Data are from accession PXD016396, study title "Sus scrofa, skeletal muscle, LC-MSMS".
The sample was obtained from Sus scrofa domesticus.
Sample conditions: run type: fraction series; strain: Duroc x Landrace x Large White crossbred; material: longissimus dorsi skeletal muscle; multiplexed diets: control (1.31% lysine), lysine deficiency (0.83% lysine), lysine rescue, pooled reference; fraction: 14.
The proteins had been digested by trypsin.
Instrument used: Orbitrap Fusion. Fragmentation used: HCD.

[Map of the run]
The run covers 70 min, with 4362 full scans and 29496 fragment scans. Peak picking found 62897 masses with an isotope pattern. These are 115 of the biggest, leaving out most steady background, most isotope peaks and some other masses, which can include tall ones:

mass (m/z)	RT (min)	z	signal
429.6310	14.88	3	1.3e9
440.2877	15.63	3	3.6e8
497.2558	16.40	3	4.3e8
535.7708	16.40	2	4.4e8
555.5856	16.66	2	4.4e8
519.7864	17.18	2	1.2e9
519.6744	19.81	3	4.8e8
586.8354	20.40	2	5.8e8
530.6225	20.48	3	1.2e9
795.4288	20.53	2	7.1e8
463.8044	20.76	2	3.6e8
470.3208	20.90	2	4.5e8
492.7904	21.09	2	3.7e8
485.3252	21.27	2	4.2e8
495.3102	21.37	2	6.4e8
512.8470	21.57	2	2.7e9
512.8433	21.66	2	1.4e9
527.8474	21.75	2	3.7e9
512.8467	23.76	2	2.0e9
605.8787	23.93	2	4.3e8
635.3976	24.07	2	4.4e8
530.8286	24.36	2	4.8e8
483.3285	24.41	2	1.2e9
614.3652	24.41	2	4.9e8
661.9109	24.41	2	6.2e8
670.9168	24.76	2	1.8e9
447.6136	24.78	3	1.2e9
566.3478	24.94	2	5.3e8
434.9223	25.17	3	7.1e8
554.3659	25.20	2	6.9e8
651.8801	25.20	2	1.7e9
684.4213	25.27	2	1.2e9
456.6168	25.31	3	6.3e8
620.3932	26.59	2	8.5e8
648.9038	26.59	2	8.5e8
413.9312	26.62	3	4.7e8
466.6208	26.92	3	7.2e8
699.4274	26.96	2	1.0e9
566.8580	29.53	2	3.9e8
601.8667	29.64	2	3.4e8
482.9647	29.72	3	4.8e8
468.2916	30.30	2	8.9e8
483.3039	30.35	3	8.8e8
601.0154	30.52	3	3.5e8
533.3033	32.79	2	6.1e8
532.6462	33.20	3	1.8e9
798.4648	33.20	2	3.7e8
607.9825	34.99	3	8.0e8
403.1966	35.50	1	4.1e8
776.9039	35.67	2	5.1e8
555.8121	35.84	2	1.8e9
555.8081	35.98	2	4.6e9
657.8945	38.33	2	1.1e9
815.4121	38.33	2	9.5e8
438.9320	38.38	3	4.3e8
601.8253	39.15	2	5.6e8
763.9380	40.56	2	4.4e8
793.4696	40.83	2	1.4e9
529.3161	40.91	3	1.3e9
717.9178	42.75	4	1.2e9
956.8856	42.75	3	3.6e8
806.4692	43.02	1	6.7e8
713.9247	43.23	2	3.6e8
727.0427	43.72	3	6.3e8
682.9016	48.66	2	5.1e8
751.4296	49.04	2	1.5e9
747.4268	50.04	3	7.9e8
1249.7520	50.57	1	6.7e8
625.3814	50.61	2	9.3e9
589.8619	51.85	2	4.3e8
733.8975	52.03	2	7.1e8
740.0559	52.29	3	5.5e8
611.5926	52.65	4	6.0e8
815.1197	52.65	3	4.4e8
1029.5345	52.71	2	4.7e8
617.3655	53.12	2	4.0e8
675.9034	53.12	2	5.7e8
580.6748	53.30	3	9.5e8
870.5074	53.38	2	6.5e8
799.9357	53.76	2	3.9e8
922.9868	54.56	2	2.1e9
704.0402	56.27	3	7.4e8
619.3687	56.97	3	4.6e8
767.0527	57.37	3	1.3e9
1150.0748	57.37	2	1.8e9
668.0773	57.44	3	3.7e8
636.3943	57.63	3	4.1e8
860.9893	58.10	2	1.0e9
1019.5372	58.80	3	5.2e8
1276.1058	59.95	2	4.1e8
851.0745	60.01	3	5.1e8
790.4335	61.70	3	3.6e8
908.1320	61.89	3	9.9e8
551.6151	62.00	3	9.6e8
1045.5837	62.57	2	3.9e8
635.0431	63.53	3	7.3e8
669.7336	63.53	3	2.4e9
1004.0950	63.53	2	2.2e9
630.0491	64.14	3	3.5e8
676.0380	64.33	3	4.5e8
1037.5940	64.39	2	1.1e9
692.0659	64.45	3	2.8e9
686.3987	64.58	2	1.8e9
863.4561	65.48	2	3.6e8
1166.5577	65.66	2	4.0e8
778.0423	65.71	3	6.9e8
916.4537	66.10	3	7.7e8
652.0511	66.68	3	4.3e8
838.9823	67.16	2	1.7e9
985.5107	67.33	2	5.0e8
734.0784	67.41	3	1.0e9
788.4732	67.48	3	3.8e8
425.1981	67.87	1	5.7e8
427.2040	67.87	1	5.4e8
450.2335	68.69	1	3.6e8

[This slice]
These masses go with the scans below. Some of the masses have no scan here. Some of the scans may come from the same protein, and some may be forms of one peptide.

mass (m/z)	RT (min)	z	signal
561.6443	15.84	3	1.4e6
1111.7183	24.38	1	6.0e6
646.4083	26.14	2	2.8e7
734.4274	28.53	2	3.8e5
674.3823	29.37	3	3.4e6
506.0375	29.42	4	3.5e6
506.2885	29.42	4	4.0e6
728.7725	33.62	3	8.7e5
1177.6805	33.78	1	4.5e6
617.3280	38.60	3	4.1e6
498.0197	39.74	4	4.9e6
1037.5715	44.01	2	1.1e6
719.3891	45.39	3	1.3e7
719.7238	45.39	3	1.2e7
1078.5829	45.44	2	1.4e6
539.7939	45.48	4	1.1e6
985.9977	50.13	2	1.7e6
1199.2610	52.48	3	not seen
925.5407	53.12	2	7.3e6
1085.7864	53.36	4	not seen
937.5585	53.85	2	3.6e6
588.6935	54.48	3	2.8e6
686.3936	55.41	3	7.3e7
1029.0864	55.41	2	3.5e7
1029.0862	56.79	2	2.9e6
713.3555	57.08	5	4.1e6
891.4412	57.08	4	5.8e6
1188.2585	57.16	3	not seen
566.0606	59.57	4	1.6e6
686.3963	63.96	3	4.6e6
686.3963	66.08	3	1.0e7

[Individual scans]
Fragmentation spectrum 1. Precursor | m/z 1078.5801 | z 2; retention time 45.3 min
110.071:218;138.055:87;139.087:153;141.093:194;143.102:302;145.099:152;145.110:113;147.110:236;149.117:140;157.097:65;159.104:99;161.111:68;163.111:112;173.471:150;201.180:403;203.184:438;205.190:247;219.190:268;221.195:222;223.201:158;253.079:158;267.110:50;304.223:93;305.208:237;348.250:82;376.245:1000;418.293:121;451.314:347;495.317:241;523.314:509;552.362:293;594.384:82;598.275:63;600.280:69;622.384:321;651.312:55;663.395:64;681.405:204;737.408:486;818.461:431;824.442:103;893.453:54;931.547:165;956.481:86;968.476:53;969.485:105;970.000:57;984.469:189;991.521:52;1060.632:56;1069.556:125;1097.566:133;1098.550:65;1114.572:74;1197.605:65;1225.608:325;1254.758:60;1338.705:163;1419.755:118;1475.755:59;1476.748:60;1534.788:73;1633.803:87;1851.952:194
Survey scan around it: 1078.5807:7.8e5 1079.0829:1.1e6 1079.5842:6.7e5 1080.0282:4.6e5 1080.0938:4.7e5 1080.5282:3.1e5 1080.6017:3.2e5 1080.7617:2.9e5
Possible sequences:
#1 (itraq8)-AFVDSC(cam)LQLHETK(itraq8) (confidence 0.99)
Matched peaks: imm H 110.07, int(HE) 267.11, a1 348.25, b1 376.25, y1 451.31, a2 495.32, b2 523.31, y2 552.36, a3 594.38, b3 622.38, y3-H2O 663.40, y3 681.41, b4 737.41, y4 818.46, b5 824.44, y5 931.55, a6 956.48, b6 984.47, a7 1069.56, b7 1097.57, b8 1225.61, b9 1338.71, y9 1419.76, b10 1475.76, b10 iso1 1476.75, y10 1534.79

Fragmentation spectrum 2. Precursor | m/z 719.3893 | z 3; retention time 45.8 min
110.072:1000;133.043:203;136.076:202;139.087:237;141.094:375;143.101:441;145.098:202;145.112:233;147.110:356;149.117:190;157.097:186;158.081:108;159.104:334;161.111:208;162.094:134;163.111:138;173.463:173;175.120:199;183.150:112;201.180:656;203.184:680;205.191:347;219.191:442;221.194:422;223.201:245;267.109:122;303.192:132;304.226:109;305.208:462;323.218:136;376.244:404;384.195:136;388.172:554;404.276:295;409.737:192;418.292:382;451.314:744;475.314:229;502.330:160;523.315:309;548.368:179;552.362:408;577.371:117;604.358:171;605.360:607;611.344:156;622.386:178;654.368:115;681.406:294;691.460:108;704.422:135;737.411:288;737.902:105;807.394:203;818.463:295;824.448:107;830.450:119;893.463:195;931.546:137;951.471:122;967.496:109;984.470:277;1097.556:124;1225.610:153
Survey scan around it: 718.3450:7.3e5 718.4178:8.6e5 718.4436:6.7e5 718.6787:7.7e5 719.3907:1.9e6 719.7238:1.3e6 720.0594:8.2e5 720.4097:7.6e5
The same neutral mass as scan 1, at another charge and at about the same time. The peaks in common include that scan's b6, b7, b8, y1, y2, y3, y4 and y5.
Possible sequences:
#1 (itraq8)-AFVDSC(cam)LQLHETK(itraq8) (confidence 0.99)
Matched peaks: imm H 110.07, imm C(cam) 133.04, cleaved tag 305.21, b1 376.24, y4^2+ 409.74, y1 451.31, b2 523.32, y2 552.36, b3 622.39, y3 681.41, b4 737.41, y4 818.46, b5 824.45, y5 931.55, b6 984.47, b7 1097.56, b8 1225.61

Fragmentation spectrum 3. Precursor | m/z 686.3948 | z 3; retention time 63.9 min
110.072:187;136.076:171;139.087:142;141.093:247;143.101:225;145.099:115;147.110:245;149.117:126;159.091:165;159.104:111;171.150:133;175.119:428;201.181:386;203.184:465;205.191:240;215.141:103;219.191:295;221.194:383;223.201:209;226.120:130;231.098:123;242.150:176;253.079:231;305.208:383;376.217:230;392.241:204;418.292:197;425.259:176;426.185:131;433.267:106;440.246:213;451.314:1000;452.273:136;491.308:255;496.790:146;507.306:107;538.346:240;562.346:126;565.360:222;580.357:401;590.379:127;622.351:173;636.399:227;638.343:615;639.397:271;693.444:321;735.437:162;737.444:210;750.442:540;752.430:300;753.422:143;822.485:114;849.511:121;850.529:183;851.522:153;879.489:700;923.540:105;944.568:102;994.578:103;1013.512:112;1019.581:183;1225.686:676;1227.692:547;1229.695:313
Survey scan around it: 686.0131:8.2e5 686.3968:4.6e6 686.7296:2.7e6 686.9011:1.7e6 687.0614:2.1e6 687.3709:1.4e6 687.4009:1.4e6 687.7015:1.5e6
Possible sequences:
#1 (itraq8)-SVM(ox)LQIAATELEK(itraq8) (confidence 0.99)
Matched peaks: b1 392.24, y1 451.31, b2 491.31, y2-H2O 562.35, y2 580.36, b3 638.34, y3 693.44, y4 822.49, b5 879.49, y5 923.54, y6 994.58

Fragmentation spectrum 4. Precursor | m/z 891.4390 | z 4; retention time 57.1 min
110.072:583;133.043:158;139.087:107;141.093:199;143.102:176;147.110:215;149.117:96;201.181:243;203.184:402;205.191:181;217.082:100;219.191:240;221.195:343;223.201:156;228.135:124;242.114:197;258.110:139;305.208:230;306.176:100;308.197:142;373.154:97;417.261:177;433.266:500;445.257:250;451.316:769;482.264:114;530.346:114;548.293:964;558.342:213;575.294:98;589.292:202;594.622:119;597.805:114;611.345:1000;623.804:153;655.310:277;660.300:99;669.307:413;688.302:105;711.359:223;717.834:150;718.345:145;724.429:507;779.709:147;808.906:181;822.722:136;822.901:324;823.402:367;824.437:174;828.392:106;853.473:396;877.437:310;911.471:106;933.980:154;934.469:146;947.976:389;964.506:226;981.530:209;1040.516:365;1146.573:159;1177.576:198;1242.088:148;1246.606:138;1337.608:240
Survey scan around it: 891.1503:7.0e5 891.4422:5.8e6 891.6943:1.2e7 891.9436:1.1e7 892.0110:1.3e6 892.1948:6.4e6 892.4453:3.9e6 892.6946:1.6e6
Possible sequences:
#1 (itraq8)-QN(deam)YLSEHC(cam)PPLHLPGSMSEVQELC(cam)K(itraq8) (confidence 0.98)
Matched peaks: imm H 110.07, imm C(cam) 133.04, int(SE) 217.08, int(VQ) 228.14, int(PGS) 242.11, int(QE) 258.11, y2^2+ 306.18, int(PPL) 308.20, int(PGSM) 373.15, b1 433.27, int(PPLH) 445.26, y1 451.32, y5-H2O^2+ 482.26, b2 548.29, int(PPLHL) 558.34, b7^2+ 589.29, b12^3+ 594.62, y2 611.35, b8-H2O^2+ 660.30, b8^2+ 669.31, b3 711.36, b9^2+ 717.83, y3 724.43, b11^2+ 822.90, b11^2+ iso1 823.40, b4 824.44, b19^3+ 828.39, y4 853.47, b5 911.47, b13^2+ 947.98, y5-NH3 964.51, y5 981.53, b6 1040.52, b7 1177.58, b19^2+ 1242.09, b8 1337.61

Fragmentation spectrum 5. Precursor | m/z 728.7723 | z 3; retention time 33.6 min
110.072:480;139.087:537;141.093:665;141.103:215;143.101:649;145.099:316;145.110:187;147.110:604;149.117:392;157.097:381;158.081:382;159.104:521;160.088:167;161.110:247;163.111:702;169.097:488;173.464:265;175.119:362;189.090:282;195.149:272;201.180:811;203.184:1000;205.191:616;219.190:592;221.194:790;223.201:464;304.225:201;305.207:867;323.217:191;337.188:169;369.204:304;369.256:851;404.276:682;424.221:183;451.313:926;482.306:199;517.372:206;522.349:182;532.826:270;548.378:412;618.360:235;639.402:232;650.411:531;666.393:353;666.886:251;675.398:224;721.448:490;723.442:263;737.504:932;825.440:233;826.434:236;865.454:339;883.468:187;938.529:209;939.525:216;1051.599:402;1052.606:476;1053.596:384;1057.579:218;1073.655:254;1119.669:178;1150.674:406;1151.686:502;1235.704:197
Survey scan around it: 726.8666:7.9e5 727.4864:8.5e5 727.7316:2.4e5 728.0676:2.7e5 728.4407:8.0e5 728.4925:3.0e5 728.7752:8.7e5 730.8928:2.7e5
Possible sequences:
#1 (itraq8)-K(itraq8)PETPTSLAGAAK(itraq8) selected as M+1 (confidence 0.99)
Matched peaks: b1^2+ 369.26, y1 451.31, b3^2+ 482.31, y2 522.35, b4^2+ 532.83, y4 650.41, b7-H2O^2+ 666.39, b7-NH3^2+ 666.89, b7^2+ 675.40, y5 721.45, b1 737.50, y9 1119.67

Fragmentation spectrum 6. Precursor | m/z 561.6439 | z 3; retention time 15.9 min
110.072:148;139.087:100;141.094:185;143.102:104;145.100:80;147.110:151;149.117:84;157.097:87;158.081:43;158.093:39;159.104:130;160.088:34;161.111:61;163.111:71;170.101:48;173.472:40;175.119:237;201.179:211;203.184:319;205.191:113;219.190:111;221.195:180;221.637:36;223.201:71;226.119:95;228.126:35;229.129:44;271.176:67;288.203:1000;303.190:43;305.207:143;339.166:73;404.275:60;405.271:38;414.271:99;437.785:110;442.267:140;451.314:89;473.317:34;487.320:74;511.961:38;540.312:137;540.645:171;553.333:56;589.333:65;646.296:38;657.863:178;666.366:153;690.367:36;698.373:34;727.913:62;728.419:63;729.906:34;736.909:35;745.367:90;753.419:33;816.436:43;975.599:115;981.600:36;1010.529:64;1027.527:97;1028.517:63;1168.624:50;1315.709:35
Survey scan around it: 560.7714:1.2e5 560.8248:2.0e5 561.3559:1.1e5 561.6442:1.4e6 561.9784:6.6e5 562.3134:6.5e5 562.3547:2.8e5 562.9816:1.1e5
Possible sequences:
#1 (itraq8)-HK(itraq8)VC(cam)M(ox)DLR (confidence 0.45)
#2 something unlisted (confidence 0.55)
Matched peaks: imm H 110.07, y1-NH3 158.09, y1 175.12, b1^2+ 221.64, y2-NH3 271.18, y2 288.20, a1 414.27, b2^2+ 437.79, b1 442.27, b3^2+ 487.32, prec-CH4SO^3+ 540.31, prec-CH4SO^3+ iso1 540.65, y5-CH4SO 646.30, b6^2+ 698.37

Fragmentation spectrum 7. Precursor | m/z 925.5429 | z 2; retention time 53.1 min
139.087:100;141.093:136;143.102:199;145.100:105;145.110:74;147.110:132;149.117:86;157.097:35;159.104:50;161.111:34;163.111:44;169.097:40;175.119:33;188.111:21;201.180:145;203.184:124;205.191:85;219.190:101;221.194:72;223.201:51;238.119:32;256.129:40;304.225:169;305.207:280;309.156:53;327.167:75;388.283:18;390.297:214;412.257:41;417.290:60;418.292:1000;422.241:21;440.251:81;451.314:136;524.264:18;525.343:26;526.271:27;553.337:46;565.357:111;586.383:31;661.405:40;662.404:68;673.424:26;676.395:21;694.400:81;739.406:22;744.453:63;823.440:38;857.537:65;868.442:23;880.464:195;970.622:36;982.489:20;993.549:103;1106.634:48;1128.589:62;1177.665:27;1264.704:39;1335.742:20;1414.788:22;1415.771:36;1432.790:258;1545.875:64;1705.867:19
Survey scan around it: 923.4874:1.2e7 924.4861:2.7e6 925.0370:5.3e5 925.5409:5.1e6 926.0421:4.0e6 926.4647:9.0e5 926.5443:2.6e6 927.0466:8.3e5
Possible sequences:
#1 (itraq8)-LPASALLGEENK(itraq8) (confidence 0.99)
Matched peaks: int(PA) 169.10, int(PAS-H2O) 238.12, int(PAS) 256.13, int(PASA) 327.17, a1 390.30, b1 418.29, int(PASAL) 440.25, y1 451.31, y2 565.36, b3 586.38, b4 673.42, y3-H2O 676.40, y3 694.40, b5 744.45, y4 823.44, b6 857.54, y5 880.46, b7 970.62, y6 993.55, y7 1106.63, y8 1177.67, y9 1264.70, y10 1335.74, y11-H2O 1414.79, y11-NH3 1415.77, y11 1432.79

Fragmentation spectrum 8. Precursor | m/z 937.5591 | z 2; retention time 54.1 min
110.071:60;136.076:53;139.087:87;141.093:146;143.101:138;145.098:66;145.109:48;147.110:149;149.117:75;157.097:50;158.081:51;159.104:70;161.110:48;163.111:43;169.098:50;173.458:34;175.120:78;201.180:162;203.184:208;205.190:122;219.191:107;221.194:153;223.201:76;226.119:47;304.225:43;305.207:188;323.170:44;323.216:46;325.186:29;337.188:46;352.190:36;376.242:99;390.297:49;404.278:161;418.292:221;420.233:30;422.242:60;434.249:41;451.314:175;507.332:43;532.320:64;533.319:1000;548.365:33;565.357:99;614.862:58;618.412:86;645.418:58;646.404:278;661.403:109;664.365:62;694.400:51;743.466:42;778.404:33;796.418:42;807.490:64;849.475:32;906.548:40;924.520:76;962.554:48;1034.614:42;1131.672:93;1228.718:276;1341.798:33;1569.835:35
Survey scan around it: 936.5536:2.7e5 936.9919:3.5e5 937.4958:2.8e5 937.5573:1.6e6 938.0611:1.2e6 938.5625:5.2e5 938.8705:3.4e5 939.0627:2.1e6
Possible sequences:
#1 (itraq8)-IDIPPGAVLENK(itraq8) (confidence 0.99)
Matched peaks: int(PGA) 226.12, int(PPGA) 323.17, int(PGAV) 325.19, a1 390.30, b1 418.29, y1 451.31, b2 533.32, y2 565.36, y9^2+ 614.86, a3 618.41, b3 646.40, y3 694.40, b4 743.47, y4 807.49, y5 906.55, y7 1034.61, y8 1131.67, y9 1228.72, y10 1341.80

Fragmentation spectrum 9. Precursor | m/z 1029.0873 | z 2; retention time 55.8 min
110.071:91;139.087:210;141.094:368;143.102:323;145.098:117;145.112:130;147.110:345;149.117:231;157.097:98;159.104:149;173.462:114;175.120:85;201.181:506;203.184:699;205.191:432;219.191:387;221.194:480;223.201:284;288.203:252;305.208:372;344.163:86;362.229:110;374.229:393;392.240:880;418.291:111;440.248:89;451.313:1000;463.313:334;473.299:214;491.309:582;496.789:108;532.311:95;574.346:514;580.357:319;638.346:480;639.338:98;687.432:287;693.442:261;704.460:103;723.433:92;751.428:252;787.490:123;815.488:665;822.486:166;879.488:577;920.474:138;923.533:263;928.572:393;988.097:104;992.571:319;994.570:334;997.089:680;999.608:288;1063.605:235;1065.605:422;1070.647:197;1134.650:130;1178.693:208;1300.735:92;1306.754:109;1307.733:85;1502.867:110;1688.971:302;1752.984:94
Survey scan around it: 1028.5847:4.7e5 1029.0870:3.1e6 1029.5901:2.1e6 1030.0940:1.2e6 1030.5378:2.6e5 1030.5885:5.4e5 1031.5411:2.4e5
Same neutral mass as scan 3, at another charge, but 8 min earlier. The peaks in common include that scan's b3, b5, y1, y2, y3, y4, y5 and y6.
Possible sequences:
#1 (itraq8)-SVM(ox)LQIAATELEK(itraq8) (confidence 0.99)
Matched peaks: b1 392.24, y1 451.31, a2 463.31, b2-H2O 473.30, b2 491.31, b3-CH4SO 574.35, y2 580.36, b3 638.35, b4-CH4SO 687.43, y3 693.44, a4 723.43, b4 751.43, b5-CH4SO 815.49, y4 822.49, b5 879.49, y5 923.53, b6-CH4SO 928.57, b6 992.57, y6 994.57, prec-CH4SO^2+ 997.09, b7-CH4SO 999.61, b7 1063.61, y7 1065.61, b8-CH4SO 1070.65, b8 1134.65, y8 1178.69, b10-CH4SO 1300.74, y9 1306.75, y11-CH4SO 1502.87

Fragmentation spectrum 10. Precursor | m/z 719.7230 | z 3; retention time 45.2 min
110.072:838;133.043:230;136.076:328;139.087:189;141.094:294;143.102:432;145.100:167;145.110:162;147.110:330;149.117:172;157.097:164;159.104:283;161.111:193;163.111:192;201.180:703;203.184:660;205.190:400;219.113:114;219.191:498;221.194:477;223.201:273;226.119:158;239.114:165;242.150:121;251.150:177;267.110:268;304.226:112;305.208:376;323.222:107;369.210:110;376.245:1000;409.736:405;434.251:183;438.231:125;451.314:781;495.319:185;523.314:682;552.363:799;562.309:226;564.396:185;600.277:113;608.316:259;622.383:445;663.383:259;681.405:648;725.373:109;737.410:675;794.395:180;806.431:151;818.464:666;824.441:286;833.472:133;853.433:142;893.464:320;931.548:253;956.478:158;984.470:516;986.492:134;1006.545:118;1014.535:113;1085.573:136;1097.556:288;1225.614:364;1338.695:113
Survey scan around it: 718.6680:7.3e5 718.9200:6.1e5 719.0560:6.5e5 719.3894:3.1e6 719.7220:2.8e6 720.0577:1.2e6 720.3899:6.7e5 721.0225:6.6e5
Possible sequences:
#1 (itraq8)-AFVDSC(cam)LQLHETK(itraq8) selected as M+1 (confidence 0.99)
Matched peaks: imm H 110.07, imm C(cam) 133.04, int(HE-CO) 239.11, int(LQ) 242.15, int(LH) 251.15, int(HE) 267.11, b1 376.25, y4^2+ 409.74, y1 451.31, a2 495.32, b2 523.31, y2 552.36, b3 622.38, y3 681.41, b4 737.41, b11-NH3^2+ 794.40, b5-H2O 806.43, y4 818.46, b5 824.44, y5 931.55, a6 956.48, b6 984.47, b7 1097.56, b8 1225.61, b9 1338.70

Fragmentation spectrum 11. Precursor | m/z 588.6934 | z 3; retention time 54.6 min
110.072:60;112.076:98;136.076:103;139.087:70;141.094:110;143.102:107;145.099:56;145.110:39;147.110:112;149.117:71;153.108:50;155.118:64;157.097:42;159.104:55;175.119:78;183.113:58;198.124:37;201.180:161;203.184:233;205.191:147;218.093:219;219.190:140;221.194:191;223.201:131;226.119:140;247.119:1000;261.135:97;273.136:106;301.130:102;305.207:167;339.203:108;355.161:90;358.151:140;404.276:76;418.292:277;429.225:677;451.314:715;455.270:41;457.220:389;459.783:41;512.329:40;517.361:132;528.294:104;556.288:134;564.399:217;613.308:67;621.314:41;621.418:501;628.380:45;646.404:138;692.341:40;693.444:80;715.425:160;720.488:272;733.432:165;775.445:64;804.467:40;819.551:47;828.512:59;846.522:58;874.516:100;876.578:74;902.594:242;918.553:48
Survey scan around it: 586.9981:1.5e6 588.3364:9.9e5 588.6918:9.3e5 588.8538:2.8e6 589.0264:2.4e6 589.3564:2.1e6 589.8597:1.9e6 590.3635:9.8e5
Possible sequences:
#1 (itraq8)-LVESLPQEIK(itraq8) (confidence 0.99)
Matched peaks: int(LPQ) 339.20, int(PQE) 355.16, b1 418.29, y1 451.31, y5^2+ 459.78, b2 517.36, y2 564.40, b3 646.40, y3 693.44, b4-H2O 715.43, b4 733.43, y4-NH3 804.47, b5-H2O 828.51, b5 846.52, y5 918.55

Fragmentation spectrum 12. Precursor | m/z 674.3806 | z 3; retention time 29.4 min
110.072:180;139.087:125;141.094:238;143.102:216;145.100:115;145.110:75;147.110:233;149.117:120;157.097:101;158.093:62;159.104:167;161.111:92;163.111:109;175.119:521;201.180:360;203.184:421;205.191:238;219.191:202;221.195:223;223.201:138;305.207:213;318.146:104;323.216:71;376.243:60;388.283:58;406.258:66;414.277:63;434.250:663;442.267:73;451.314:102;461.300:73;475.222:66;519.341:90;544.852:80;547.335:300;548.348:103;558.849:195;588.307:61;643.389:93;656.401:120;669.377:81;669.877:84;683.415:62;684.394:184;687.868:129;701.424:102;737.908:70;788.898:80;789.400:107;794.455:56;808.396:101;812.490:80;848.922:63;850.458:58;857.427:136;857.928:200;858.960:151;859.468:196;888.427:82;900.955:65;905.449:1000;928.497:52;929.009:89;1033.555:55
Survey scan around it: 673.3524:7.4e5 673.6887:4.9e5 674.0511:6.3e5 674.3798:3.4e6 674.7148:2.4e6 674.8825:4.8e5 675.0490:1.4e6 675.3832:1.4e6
Possible sequences:
#1 (itraq8)-EIHK(itraq8)PGYLANDR (confidence 0.99)
Matched peaks: imm H 110.07, y1-NH3 158.09, y1 175.12, int(PGY) 318.15, a1 406.26, b1 434.25, y4 475.22, a2 519.34, b2 547.34, b4^2+ 558.85, y5 588.31, a3 656.40, y9^2+ 669.38, y9^2+ iso1 669.88, b3 684.39, y10^2+ 737.91, y11^2+ 794.46, y7 808.40, y8-NH3 888.43, y8 905.45

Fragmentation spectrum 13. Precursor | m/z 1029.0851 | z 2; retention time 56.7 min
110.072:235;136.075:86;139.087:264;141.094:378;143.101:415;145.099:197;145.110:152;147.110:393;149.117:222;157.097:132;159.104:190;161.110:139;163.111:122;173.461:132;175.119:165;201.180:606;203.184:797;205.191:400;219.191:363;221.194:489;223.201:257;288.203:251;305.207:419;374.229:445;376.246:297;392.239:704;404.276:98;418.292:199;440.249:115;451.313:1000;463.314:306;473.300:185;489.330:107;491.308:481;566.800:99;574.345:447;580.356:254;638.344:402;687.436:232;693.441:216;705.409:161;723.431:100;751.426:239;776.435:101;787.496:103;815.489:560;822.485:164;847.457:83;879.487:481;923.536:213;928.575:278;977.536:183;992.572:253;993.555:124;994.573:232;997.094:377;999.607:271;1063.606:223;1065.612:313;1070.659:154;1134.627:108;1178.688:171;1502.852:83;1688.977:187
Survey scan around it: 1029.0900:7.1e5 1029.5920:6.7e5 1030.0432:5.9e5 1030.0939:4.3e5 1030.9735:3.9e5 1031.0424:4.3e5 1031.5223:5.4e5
Same precursor as scan 9. Shared peaks include that scan's y1, y2, y3, y4, y5, y6, y7 and y8.
Possible sequences:
#1 (itraq8)-SVM(ox)LQIAATELEK(itraq8) (confidence 0.99)
Matched peaks: b1 392.24, y1 451.31, a2 463.31, b2-H2O 473.30, b2 491.31, b3-CH4SO 574.35, y2 580.36, b3 638.34, y3 693.44, a4 723.43, b4 751.43, b5-CH4SO 815.49, y4 822.49, b5 879.49, y5 923.54, b6-CH4SO 928.58, y6-NH3 977.54, b6 992.57, y6 994.57, prec-CH4SO^2+ 997.09, b7-CH4SO 999.61, b7 1063.61, y7 1065.61, b8 1134.63, y8 1178.69

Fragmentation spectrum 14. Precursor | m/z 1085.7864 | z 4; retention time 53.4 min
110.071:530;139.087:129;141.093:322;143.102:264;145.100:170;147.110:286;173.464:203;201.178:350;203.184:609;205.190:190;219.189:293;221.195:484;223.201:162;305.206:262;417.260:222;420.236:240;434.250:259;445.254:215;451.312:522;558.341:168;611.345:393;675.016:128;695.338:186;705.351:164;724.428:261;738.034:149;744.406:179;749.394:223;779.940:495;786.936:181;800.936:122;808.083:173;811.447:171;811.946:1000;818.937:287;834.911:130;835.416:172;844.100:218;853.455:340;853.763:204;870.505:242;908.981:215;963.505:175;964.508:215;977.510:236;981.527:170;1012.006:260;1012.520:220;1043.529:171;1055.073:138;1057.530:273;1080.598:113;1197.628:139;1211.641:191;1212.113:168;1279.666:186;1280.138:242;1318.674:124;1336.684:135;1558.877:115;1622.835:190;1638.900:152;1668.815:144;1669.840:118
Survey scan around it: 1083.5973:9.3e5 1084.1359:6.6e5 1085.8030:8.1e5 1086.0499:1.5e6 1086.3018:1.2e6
Possible sequences:
#1 (itraq8)-ESEK(itraq8)QNYLSEHC(cam)PPLHLPGSMSEVQELC(cam)K(itraq8) selected as M+1 (confidence 0.85)
#2 something unlisted (confidence 0.15)
Matched peaks: imm H 110.07, b1 434.25, int(PPLH) 445.25, y1 451.31, int(PPLHL) 558.34, y2 611.35, b12^3+ 705.35, y3 724.43, b7^2+ 744.41, b8^2+ 800.94, y12^2+ 834.91, y12^2+ iso1 835.42, b10^2+ 908.98, y5-H2O 963.51, y5-NH3 964.51, b11^2+ 977.51, y5 981.53, b12^2+ 1057.53, y6 1080.60, b16^2+ 1279.67, y12 1668.82

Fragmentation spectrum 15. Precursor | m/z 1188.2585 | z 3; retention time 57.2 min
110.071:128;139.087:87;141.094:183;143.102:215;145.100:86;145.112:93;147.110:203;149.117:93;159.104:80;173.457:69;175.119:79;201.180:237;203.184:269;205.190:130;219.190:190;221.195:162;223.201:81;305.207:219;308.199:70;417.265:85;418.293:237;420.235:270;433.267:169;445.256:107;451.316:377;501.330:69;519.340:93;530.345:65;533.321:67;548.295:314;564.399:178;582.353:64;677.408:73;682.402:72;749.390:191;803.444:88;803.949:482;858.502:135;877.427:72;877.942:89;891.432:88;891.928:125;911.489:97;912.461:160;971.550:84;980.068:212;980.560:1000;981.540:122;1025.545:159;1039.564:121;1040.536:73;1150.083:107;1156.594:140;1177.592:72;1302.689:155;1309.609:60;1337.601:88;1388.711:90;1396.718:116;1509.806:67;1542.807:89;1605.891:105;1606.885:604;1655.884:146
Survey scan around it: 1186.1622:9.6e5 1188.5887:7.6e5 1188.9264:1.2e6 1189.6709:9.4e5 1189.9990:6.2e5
The same neutral mass as scan 4, at another charge and at about the same time. The peaks in common include scan 4's b1, b2, b5, b6, b7, b8, y1 and y5.
Possible sequences:
#1 (itraq8)-QN(deam)YLSEHC(cam)PPLHLPGSMSEVQELC(cam)K(itraq8) (confidence 0.75)
#2 something unlisted (confidence 0.25)
Matched peaks: imm H 110.07, b1 433.27, y1 451.32, b2 548.30, b12^2+ 891.43, b12^2+ iso1 891.93, b5 911.49, y5 981.54, b6 1040.54, b7 1177.59, a8 1309.61, b8 1337.60

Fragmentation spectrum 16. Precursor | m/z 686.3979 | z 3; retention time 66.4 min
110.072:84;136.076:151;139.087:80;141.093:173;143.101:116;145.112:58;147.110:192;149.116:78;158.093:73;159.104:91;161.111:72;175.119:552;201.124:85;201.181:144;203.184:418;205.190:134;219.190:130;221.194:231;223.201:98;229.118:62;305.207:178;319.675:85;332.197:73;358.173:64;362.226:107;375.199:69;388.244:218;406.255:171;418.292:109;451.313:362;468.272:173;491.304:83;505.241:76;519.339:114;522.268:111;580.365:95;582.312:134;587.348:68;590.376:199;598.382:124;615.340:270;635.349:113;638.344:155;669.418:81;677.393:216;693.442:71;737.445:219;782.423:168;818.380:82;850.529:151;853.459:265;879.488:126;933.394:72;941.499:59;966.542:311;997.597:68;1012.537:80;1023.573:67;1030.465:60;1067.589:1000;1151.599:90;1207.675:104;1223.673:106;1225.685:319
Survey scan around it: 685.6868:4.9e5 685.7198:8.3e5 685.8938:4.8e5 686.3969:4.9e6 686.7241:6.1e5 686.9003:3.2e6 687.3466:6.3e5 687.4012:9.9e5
Same precursor as scan 3, but 2 min later. The peaks in common include that scan's b2, b3, b5, y1, y2 and y3.
Possible sequences:
#1 (itraq8)-SVM(ox)LQIAATELEK(itraq8) (confidence 0.90)
Matched peaks: y1 451.31, b2 491.30, y2 580.37, b3 638.34, y3 693.44, b5 879.49

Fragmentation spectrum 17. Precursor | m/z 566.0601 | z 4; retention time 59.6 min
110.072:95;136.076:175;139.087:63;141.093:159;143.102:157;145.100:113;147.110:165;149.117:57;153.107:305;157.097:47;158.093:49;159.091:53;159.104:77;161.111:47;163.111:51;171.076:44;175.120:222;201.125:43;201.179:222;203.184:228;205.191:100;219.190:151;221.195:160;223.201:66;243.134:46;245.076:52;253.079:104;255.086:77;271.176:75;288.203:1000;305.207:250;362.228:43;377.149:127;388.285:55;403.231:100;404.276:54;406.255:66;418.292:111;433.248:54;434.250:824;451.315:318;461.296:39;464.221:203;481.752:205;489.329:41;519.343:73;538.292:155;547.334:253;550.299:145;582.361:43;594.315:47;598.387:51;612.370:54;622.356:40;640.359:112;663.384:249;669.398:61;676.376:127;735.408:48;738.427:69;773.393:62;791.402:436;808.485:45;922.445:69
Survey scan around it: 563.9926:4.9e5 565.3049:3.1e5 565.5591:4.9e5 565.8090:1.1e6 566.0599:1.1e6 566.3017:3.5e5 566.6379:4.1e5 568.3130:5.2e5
Possible sequences:
#1 (itraq8)-ELEDMNQK(itraq8)LFDLR selected as M+2 (confidence 0.90)
#2 (itraq8)-ELEDMN(deam)QK(itraq8)LFDLR selected as M+1 (confidence 0.05)
The 1 Da shift has two readings: isotope or deamidation.
Matched peaks (top candidate): y1-NH3 158.09, y1 175.12, int(LE) 243.13, int(ED) 245.08, y2-NH3 271.18, y2 288.20, y3 403.23, a1 406.26, b1 434.25, a2 519.34, b2 547.33, y4 550.30, y7^2+ 612.37, y5 663.38, y8^2+ 669.40, b3 676.38, b4-H2O 773.39, b4 791.40, int(K(itraq8)LFD) 808.49, b5 922.45

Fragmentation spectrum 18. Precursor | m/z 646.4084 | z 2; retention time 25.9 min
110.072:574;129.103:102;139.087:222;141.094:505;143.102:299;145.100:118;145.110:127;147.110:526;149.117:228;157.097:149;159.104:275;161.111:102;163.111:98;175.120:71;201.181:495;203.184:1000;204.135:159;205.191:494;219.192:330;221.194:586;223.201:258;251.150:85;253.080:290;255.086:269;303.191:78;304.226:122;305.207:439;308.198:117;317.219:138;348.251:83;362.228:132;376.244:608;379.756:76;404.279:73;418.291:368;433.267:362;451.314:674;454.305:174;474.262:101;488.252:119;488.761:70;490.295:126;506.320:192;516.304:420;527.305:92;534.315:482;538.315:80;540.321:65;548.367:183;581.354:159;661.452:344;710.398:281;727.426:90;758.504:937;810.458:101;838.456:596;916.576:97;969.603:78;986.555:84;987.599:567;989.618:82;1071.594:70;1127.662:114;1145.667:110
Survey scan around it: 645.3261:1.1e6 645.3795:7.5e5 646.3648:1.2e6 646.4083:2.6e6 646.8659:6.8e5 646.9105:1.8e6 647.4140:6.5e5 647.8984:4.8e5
Possible sequences:
#1 (itraq8)-ASAPPLK(itraq8) (confidence 0.30)
#2 something unlisted (confidence 0.70)
Matched peaks: a1 348.25, b1 376.24, y4^2+ 379.76, y1 451.31, a3 506.32, b3-H2O 516.30, b3 534.32, y3 661.45, y4 758.50, y6 916.58

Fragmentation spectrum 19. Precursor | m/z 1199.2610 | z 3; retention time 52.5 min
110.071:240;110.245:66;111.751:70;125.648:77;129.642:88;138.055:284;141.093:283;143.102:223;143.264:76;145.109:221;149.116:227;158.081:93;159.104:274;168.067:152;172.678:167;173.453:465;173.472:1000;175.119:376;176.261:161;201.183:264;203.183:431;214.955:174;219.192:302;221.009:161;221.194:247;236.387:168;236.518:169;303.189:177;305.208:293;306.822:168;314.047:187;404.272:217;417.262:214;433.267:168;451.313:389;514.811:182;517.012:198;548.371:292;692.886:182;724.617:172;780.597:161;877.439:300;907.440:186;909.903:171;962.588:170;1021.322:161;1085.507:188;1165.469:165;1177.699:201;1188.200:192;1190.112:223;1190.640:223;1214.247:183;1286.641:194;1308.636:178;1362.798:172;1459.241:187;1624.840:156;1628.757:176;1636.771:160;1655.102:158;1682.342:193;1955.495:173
Possible sequences: none found

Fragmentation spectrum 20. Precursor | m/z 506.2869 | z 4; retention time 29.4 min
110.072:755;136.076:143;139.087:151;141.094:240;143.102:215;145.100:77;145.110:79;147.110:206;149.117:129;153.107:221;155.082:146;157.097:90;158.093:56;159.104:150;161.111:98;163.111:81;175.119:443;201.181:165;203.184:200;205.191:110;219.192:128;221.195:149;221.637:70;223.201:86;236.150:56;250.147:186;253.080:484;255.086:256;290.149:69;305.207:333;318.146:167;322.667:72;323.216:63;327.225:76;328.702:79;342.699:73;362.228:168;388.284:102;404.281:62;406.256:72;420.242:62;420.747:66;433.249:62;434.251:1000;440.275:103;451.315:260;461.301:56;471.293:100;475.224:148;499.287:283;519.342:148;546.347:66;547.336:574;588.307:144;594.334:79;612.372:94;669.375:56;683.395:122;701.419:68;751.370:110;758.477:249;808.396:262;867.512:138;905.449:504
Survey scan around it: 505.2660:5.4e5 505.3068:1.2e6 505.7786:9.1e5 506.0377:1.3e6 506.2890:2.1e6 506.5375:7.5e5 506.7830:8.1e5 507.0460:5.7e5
Possible sequences:
#1 (itraq8)-EIHK(itraq8)PGYLANDR selected as M+1 (confidence 0.99)
Matched peaks: imm H 110.07, imm Y 136.08, int(PG) 155.08, y1-NH3 158.09, y1 175.12, y2 290.15, int(PGY) 318.15, b3^2+ 342.70, a1 406.26, b1 434.25, y4 475.22, a2 519.34, b2 547.34, y5 588.31, y9^2+ 669.38, y6 751.37, y7 808.40, y8 905.45

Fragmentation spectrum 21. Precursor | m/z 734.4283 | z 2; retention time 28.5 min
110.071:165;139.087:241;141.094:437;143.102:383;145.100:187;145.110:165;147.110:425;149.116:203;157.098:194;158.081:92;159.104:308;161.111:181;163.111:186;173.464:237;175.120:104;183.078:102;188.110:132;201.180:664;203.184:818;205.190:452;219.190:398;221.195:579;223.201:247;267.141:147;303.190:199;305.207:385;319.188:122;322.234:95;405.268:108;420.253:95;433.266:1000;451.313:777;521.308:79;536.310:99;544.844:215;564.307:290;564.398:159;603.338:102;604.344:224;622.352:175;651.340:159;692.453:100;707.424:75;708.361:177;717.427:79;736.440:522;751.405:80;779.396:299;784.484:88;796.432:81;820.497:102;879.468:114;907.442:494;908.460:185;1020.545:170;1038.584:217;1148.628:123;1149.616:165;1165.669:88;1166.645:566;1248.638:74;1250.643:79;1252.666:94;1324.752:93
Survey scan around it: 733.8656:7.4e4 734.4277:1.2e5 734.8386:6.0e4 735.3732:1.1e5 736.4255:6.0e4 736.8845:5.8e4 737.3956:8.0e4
Possible sequences: none found

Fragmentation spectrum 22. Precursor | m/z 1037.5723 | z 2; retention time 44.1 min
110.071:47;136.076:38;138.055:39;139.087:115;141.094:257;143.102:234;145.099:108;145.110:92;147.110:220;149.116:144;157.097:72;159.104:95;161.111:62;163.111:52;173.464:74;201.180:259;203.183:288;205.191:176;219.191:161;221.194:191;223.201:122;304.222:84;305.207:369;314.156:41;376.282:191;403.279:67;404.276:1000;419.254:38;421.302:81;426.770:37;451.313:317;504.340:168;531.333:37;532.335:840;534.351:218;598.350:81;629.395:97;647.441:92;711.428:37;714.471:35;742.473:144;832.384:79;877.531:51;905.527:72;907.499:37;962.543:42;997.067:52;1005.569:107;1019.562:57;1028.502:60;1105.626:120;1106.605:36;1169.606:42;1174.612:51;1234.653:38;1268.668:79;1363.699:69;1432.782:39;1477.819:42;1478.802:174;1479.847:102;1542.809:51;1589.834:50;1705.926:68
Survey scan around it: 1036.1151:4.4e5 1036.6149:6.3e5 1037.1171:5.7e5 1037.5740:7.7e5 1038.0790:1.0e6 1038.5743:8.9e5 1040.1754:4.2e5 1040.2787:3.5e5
Possible sequences:
#1 (itraq8)-VQPIYGGTNEIM(ox)K(itraq8) (confidence 0.99)
Matched peaks: imm Y 136.08, cleaved tag 305.21, a1 376.28, b1 404.28, y1 451.31, a2 504.34, b2 532.34, y2-CH4SO 534.35, y2 598.35, b3 629.40, y3 711.43, a4 714.47, b4 742.47, a5 877.53, b5 905.53, b6 962.54, prec-CH4SO^2+ 1005.57, b7 1019.56, y8 1169.61, b9 1234.65, y9-CH4SO 1268.67, b10 1363.70, y11-CH4SO 1478.80, y11 1542.81

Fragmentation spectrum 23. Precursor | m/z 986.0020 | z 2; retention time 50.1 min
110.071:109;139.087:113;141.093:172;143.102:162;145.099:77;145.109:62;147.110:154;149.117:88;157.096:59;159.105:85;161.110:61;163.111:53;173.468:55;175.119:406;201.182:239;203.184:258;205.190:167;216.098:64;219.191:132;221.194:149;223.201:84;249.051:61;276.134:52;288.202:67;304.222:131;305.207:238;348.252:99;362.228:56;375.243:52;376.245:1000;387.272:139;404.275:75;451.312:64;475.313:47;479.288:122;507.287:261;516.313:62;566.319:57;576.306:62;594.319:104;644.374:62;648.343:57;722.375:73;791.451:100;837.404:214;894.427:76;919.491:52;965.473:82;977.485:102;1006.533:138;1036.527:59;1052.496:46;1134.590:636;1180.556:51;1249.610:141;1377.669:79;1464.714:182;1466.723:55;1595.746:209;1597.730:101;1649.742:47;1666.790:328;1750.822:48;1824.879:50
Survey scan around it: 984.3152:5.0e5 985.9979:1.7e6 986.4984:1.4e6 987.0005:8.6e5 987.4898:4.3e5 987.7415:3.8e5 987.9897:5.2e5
Possible sequences:
#1 (itraq8)-AMSQDGASQFQEVIR (confidence 0.99)
Matched peaks: y1 175.12, int(SQ) 216.10, int(QF) 276.13, y2 288.20, a1 348.25, b1 376.25, y3 387.27, a2 479.29, b2 507.29, y4 516.31, a3 566.32, b3-H2O 576.31, b3 594.32, y5 644.37, b4 722.38, y6 791.45, b5 837.40, b6 894.43, y7 919.49, b7 965.47, prec-NH3^2+ 977.49, y8 1006.53, b8 1052.50, y10 1134.59, b9 1180.56, y11 1249.61, y12 1377.67, y13 1464.71, y14 1595.75, b13-NH3 1666.79

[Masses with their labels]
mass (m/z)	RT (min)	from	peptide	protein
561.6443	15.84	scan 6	(itraq8)-HK(itraq8)VC(cam)M(ox)DLR (only a guess)	TNNI2, if the peptide is right
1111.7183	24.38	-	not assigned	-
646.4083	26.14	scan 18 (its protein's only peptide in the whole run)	(itraq8)-ASAPPLK(itraq8) (only a guess)	RTP4, if the peptide is right (rests on one peptide)
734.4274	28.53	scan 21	not assigned	-
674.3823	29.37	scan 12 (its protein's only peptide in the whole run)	(itraq8)-EIHK(itraq8)PGYLANDR	RDX (rests on one peptide)
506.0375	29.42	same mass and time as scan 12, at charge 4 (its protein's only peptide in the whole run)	(itraq8)-EIHK(itraq8)PGYLANDR	RDX (rests on one peptide)
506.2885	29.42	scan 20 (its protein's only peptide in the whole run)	(itraq8)-EIHK(itraq8)PGYLANDR selected as M+1	RDX (rests on one peptide)
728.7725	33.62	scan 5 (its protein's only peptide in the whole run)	(itraq8)-K(itraq8)PETPTSLAGAAK(itraq8) selected as M+1	MYO18B (rests on one peptide)
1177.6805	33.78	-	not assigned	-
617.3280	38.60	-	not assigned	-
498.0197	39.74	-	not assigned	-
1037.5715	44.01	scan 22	(itraq8)-VQPIYGGTNEIM(ox)K(itraq8)	ACADL
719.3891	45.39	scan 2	(itraq8)-AFVDSC(cam)LQLHETK(itraq8)	ACADL
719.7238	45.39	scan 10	(itraq8)-AFVDSC(cam)LQLHETK(itraq8) selected as M+1	ACADL
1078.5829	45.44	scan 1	(itraq8)-AFVDSC(cam)LQLHETK(itraq8)	ACADL
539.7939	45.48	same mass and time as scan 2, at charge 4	(itraq8)-AFVDSC(cam)LQLHETK(itraq8)	ACADL
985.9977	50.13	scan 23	(itraq8)-AMSQDGASQFQEVIR	UGP2
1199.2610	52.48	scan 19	not assigned	-
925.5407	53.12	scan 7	(itraq8)-LPASALLGEENK(itraq8)	ACADL
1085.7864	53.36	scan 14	(itraq8)-ESEK(itraq8)QNYLSEHC(cam)PPLHLPGSMSEVQELC(cam)K(itraq8) selected as M+1	TNNI2
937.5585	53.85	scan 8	(itraq8)-IDIPPGAVLENK(itraq8)	UGP2
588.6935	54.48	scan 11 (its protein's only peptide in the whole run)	(itraq8)-LVESLPQEIK(itraq8)	Large ribosomal subunit protein bL12m (A0A8D0SYT6) (rests on one peptide)
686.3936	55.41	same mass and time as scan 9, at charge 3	(itraq8)-SVM(ox)LQIAATELEK(itraq8)	TNNI2
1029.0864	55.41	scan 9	(itraq8)-SVM(ox)LQIAATELEK(itraq8)	TNNI2
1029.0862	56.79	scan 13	(itraq8)-SVM(ox)LQIAATELEK(itraq8)	TNNI2
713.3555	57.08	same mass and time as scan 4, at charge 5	(itraq8)-QN(deam)YLSEHC(cam)PPLHLPGSMSEVQELC(cam)K(itraq8)	TNNI2
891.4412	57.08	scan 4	(itraq8)-QN(deam)YLSEHC(cam)PPLHLPGSMSEVQELC(cam)K(itraq8)	TNNI2
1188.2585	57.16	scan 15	(itraq8)-QN(deam)YLSEHC(cam)PPLHLPGSMSEVQELC(cam)K(itraq8) (uncertain)	TNNI2, if the peptide is right
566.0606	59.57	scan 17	(itraq8)-ELEDMNQK(itraq8)LFDLR selected as M+2	TNNI2
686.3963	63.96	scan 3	(itraq8)-SVM(ox)LQIAATELEK(itraq8)	TNNI2
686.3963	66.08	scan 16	(itraq8)-SVM(ox)LQIAATELEK(itraq8)	TNNI2

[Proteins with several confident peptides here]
- Scans 1, 2, 7, 10 and 22: 3 peptides of Long-chain specific acyl-CoA dehydrogenase, mitochondrial (ACADL, P79274). These scans cover residues 268-279, 346-358 and 407-419 of its 430 residues.
- Scans 3, 4, 9, 13, 14, 16 and 17: 4 peptides of Troponin I, cardiac muscle (TNNI2, Q4JH15). These scans cover residues 20-32, 38-66 and 92-104 of its 182 residues. Scans 6 and 15 may belong here too.
- Scans 8 and 23: 2 peptides of UTP--glucose-1-phosphate uridylyltransferase (UGP2, P79303). These scans cover residues 11-25 and 486-497 of its 508 residues.